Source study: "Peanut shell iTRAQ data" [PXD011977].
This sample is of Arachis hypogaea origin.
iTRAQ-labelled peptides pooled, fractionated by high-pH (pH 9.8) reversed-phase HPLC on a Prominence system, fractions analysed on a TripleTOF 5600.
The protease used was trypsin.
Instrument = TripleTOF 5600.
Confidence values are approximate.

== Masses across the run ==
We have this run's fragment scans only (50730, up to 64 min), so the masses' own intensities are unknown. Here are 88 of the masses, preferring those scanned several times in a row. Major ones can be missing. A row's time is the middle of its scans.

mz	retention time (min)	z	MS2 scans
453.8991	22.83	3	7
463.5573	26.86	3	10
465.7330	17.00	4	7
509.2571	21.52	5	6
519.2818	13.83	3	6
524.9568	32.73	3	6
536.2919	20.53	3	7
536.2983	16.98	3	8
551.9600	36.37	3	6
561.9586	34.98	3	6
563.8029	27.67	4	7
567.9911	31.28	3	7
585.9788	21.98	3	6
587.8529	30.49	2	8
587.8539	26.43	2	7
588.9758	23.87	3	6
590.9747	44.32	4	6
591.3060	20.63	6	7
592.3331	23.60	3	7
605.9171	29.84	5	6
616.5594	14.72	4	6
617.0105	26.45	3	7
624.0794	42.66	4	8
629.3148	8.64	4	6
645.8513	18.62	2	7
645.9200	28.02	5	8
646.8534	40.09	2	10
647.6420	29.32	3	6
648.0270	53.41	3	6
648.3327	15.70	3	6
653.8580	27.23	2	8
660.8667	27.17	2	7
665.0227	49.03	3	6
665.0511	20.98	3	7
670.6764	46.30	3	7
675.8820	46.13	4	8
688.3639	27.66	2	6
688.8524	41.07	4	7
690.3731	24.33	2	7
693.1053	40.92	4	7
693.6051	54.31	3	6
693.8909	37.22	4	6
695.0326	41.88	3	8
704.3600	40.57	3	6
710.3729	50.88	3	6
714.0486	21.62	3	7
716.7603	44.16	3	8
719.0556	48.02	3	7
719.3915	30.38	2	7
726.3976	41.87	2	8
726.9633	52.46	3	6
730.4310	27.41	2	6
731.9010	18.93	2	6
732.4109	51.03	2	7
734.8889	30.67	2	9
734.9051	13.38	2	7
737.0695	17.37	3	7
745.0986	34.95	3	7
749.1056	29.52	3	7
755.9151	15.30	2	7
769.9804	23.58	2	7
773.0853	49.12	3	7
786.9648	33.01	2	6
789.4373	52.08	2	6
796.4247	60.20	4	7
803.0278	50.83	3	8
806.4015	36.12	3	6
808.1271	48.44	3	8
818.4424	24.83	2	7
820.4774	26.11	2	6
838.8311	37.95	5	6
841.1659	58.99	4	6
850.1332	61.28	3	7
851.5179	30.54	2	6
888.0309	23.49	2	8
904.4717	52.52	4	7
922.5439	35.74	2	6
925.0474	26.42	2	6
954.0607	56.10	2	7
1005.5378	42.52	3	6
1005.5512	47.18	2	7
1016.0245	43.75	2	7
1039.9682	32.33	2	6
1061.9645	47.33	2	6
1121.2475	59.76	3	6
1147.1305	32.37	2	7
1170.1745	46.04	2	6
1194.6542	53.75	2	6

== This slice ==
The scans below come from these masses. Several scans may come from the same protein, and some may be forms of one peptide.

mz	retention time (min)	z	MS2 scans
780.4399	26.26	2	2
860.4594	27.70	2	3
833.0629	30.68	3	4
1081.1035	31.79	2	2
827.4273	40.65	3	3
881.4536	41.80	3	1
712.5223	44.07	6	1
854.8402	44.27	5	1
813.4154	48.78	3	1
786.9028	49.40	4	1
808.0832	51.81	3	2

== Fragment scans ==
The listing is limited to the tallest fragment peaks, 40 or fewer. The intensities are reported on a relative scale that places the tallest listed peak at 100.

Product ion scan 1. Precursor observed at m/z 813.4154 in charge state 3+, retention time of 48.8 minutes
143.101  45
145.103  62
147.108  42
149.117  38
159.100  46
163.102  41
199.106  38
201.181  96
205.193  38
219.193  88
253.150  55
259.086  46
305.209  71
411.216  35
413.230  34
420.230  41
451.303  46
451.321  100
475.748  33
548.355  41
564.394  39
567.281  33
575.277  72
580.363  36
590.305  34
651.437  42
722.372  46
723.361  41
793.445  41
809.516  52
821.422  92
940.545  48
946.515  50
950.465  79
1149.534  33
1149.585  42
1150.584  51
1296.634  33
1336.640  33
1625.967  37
Candidate: [+304.2054]-DSTNVEQAFMAMSASIK[+304.2054] (more likely than not, 70%) / [+304.2054]-DSTNVEQAFMAM[+15.9949]SAAIK[+304.2054] (less likely, 25%)
The fragments do not clearly separate these candidates.
From: Ras-related protein (Ahy_A09g045975, A0A445BNK4), if the peptide is right
Ions assigned (first sequence): 451.321: y1, 821.422: b5, 950.465: b6, 809.516: y5, 1150.584: b8 M+1, 940.545: y6, 722.372: b4, 651.437: y3, 1149.585: b8, 564.394: y2, 590.305: b3-H2O, 1296.634: b9

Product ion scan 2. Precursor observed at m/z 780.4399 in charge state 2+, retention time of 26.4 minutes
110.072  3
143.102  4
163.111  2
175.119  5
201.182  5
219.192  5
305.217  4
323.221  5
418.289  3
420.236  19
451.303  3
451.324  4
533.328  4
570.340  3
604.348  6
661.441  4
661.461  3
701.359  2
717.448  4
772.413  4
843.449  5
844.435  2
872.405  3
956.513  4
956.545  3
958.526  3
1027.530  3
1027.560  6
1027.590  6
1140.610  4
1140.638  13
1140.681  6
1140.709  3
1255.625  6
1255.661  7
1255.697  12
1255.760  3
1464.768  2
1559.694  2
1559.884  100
Candidate: [+304.2054]-DIAIAAMGPIQR (almost certain, 99%)
From: mitochondrial processing peptidase (Ahy_A07g035393, A0A445CDV5)
Ions assigned: 1559.884: precursor, 420.236: b1, 1140.638: y11, 1027.560: y10, 843.449: y8, 175.119: y1, 772.413: y7, 717.448: b4, 533.328: b2, 570.340: y5, 956.545: y9

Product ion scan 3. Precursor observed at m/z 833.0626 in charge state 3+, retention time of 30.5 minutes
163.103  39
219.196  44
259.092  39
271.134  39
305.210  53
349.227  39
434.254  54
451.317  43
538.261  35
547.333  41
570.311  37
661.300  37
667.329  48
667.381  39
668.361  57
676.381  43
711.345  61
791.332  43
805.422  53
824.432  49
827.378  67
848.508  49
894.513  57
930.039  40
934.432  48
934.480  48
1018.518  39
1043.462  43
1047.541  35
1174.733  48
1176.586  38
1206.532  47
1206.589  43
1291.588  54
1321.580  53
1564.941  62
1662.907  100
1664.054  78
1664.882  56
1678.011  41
Candidate: [+304.2054]-ELEEEIEN[+0.9840]MGGHLNAYTSR (more likely than not, 70%) / [+304.2054]-ELEEEIENMGGHLNAYTSR isolated at M+1 (less likely, 20%)
The extra dalton could be deamidation or an isotope peak.
From: mitochondrial processing peptidase (Ahy_A07g035393, A0A445CDV5)
Ions assigned (first sequence): 827.378: precursor-NH3 3+, 711.345: y6, 434.254: b1, 305.210: tag ion, 805.422: b4, 1321.580: y12, 824.432: y7, 934.480: b5, 676.381: b3, 1206.589: y11, 547.333: b2, 1018.518: y9, 1176.586: b7, 661.300: y12 2+, 538.261: y10 2+, 1047.541: b6

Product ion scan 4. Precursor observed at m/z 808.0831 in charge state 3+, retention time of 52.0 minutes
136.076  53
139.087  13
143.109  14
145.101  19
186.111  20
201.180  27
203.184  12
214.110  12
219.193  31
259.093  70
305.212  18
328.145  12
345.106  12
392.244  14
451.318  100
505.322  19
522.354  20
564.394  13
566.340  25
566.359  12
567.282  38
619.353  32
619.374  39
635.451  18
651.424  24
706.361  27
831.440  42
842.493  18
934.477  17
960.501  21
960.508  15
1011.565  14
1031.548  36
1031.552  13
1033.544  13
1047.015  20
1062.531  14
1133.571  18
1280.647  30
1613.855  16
Candidate: [+304.2054]-DATNVEQAFMAMSASIK[+304.2054] (almost certain, 99%)
From: a variant or close relative of Ras-related protein (Ahy_A09g045975, A0A445BNK4)
Ions assigned: 451.318: y1, 1280.647: b9, 706.361: b4, 651.424: y3, 1133.571: b8, 305.212: tag ion, 934.477: b6, 1011.565: y7, 392.244: a1, 1062.531: b7, 564.394: y2

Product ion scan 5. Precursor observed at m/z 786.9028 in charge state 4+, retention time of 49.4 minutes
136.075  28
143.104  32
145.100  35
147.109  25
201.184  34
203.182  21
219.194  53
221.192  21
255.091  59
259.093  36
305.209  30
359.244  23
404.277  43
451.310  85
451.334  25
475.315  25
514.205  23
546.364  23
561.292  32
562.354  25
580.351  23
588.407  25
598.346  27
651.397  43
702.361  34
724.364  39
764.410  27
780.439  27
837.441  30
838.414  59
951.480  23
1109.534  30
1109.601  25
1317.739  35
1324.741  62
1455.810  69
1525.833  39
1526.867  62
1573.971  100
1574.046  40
Candidate: [+304.2054]-K[+304.2054]LTEDEMAFFSQSALNYSN[+0.9840]LAR (highly likely, 85%)
From: Uncharacterized protein (Ahy_Scaffold1g106726, A0A444WRN4)
Ions assigned: 1455.810: b7, 1324.741: b6, 838.414: y7, 724.364: y6, 561.292: y5, 305.209: tag ion, 837.441: b9 2+, 136.075: Imm-Y, 951.480: y8, 359.244: y3

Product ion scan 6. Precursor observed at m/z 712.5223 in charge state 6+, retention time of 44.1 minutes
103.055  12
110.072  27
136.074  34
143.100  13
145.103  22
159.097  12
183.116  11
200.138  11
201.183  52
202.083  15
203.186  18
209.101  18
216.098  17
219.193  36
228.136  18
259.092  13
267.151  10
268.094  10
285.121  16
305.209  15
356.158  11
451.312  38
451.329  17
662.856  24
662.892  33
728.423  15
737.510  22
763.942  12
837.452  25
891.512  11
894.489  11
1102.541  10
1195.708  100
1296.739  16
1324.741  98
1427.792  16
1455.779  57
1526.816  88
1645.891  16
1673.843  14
Candidate: [+304.2054]-K[+304.2054]LTEDEMAFFSQSALNYSNLAQAHAAENEK[+304.2054] (highly likely, 90%)
From: a variant or close relative of Uncharacterized protein (Ahy_Scaffold1g106726, A0A444WRN4)
Ions assigned: 1195.708: b5, 1324.741: b6, 1526.816: b8, 1455.779: b7, 451.312: y1, 136.074: Imm-Y, 662.892: b6 2+, 110.072: Imm-H, 837.452: b9 2+, 737.510: b1, 209.101: internal AH, 216.098: internal SQ, 1427.792: a7, 305.209: tag ion, 202.083: internal SN, 894.489: y5, 1102.541: b24 3+

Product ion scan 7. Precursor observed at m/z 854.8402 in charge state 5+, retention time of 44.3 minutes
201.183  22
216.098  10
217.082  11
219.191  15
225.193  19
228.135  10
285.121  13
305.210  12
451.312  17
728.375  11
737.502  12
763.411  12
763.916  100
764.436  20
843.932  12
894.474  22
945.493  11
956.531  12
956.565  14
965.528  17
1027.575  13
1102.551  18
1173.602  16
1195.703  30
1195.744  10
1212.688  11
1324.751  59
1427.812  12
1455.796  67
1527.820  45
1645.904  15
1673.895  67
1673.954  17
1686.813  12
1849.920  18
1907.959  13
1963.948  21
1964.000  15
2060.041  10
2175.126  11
The same neutral mass as scan 6, at another charge and at about the same time. Shared peaks include that scan's b1, b5, b6, b7, b24 3+, y1 and y5.
Candidate: [+304.2054]-K[+304.2054]LTEDEMAFFSQSALNYSNLAQAHAAENEK[+304.2054] (highly likely, 90%)
From: a variant or close relative of Uncharacterized protein (Ahy_Scaffold1g106726, A0A444WRN4)
Ions assigned: 763.916: b8 2+, 1455.796: b7, 1673.895: b9, 1324.751: b6, 1195.703: b5, 894.474: y5, 1849.920: y14, 1102.551: b24 3+, 965.528: y6, 451.312: y1, 1173.602: y8, 1645.904: a9, 1964.000: y15, 1907.959: b11, 737.502: b1, 305.210: tag ion, 843.932: y13 2+, 945.493: b11-H2O 2+, 216.098: internal SQ, 228.135: internal LN, 2060.041: y16-NH3

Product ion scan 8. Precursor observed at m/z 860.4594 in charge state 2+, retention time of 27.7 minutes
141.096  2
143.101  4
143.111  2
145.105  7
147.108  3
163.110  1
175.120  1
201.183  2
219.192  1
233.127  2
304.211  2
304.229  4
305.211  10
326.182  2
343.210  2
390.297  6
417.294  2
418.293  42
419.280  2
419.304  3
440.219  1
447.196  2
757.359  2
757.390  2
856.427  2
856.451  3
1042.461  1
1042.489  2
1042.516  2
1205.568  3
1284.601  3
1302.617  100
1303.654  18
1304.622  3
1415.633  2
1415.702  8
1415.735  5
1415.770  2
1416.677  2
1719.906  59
Candidate: [+304.2054]-IPYGEVWGGNPAR (almost certain, 99%)
From: Uncharacterized protein (Ahy_Scaffold1g106726, A0A444WRN4)
Ions assigned: 1302.617: y12, 1719.906: precursor, 418.293: b1, 305.211: tag ion, 390.297: a1, 856.451: y8, 1284.601: y12-H2O, 1205.568: y11, 326.182: y3-NH3, 1042.516: y10, 757.359: y7, 343.210: y3, 175.120: y1, 440.219: y4-NH3

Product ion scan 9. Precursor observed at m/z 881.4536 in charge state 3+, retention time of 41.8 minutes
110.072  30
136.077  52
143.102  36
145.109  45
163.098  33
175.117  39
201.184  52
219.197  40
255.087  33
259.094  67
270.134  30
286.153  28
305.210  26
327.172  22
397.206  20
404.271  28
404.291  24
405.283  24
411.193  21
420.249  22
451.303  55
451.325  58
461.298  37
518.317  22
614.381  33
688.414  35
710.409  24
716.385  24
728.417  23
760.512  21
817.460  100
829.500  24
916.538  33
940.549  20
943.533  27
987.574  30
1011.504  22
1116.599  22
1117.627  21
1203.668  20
Candidate: [+304.2054]-VGINEVAESMM[+15.9949]AFNTNYK[+304.2054] (about even, 55%) / [+304.2054]-VGINEVAESM[+15.9949]MAFNTNYK[+304.2054] (about even, 40%)
Positional isomers that this scan does not fully resolve.
From: mitochondrial processing peptidase (Ahy_A07g035393, A0A445CDV5)
Ions assigned (first sequence): 817.460: b5, 451.325: y1, 136.077: Imm-Y, 461.298: b2, 916.538: b6, 614.381: y2, 987.574: b7, 943.533: y5, 305.210: tag ion, 710.409: y3-H2O, 728.417: y3, 1116.599: b8, 1203.668: b9

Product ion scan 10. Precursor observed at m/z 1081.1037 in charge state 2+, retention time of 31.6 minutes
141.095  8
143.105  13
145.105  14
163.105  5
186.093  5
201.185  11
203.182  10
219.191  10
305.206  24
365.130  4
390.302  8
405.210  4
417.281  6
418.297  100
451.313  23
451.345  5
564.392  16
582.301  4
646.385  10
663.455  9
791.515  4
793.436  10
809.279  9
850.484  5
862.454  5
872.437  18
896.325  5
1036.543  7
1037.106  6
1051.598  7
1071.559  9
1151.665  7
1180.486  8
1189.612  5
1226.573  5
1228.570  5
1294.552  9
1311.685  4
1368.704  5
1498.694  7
Candidate: [+304.2054]-LPMFGC[+57.0215]TDSGQVIK[+304.2054] (almost certain, 99%)
From: Ribulose bisphosphate carboxylase small subunit (rbcS, A0A075M506)
Ions assigned: 418.297: b1, 451.313: y1, 872.437: y13 2+, 564.392: y2, 646.385: b3, 390.302: a1, 1151.665: y8, 1498.694: b11, 1368.704: y10, 1226.573: b8, 850.484: b5, 1311.685: y9, 791.515: y4

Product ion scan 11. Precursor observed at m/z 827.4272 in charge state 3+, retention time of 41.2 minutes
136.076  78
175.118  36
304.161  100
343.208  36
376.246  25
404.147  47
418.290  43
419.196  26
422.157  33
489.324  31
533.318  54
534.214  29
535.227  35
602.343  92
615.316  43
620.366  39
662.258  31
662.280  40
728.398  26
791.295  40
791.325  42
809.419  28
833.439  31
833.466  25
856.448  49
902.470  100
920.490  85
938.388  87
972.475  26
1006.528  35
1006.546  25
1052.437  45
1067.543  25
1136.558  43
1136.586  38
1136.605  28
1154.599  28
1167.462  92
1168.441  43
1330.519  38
Candidate: [+304.2054]-AIMISDAMETGTVQINSAPAR (highly likely, 90%)
From: NADP-dependent glyceraldehyde-3-phosphate dehydrogenase (Ahy_A06g030536, A0A445CWK8)
Ions assigned: 856.448: y8, 615.316: y6, 620.366: b3, 343.208: y3, 175.118: y1, 489.324: b2, 728.398: y7, 1006.546: b7, 376.246: b1

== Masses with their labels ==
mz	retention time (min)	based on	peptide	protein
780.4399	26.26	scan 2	[+304.2054]-DIAIAAMGPIQR	mitochondrial processing peptidase (A0A445CDV5)
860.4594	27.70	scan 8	[+304.2054]-IPYGEVWGGNPAR	Uncharacterized protein (A0A444WRN4)
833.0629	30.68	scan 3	[+304.2054]-ELEEEIEN[+0.9840]MGGHLNAYTSR (uncertain)	mitochondrial processing peptidase (A0A445CDV5)
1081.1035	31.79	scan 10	[+304.2054]-LPMFGC[+57.0215]TDSGQVIK[+304.2054]	rbcS
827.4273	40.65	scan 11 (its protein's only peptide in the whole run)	[+304.2054]-AIMISDAMETGTVQINSAPAR	NADP-dependent glyceraldehyde-3-phosphate dehydrogenase (A0A445CWK8) (rests on one peptide)
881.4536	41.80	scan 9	[+304.2054]-VGINEVAESMM[+15.9949]AFNTNYK[+304.2054] (site uncertain)	mitochondrial processing peptidase (A0A445CDV5)
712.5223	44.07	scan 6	[+304.2054]-K[+304.2054]LTEDEMAFFSQSALNYSNLAQAHAAENEK[+304.2054]	a variant or close relative of Uncharacterized protein (A0A444WRN4)
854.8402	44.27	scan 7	[+304.2054]-K[+304.2054]LTEDEMAFFSQSALNYSNLAQAHAAENEK[+304.2054]	a variant or close relative of Uncharacterized protein (A0A444WRN4)
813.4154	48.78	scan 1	[+304.2054]-DSTNVEQAFMAMSASIK[+304.2054] (uncertain)	Ras-related protein (A0A445BNK4), if the peptide is right
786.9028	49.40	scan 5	[+304.2054]-K[+304.2054]LTEDEMAFFSQSALNYSN[+0.9840]LAR	Uncharacterized protein (A0A444WRN4)
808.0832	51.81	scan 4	[+304.2054]-DATNVEQAFMAMSASIK[+304.2054]	a variant or close relative of Ras-related protein (A0A445BNK4)

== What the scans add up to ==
- Scans 2, 3 and 9: 3 peptides of mitochondrial processing peptidase (Ahy_A07g035393, A0A445CDV5). These scans cover residues 157-175, 382-399 and 503-514 of its 530 residues.
- Scans 5, 6, 7 and 8: 3 peptides of Uncharacterized protein (Ahy_Scaffold1g106726, A0A444WRN4) or of its close relatives.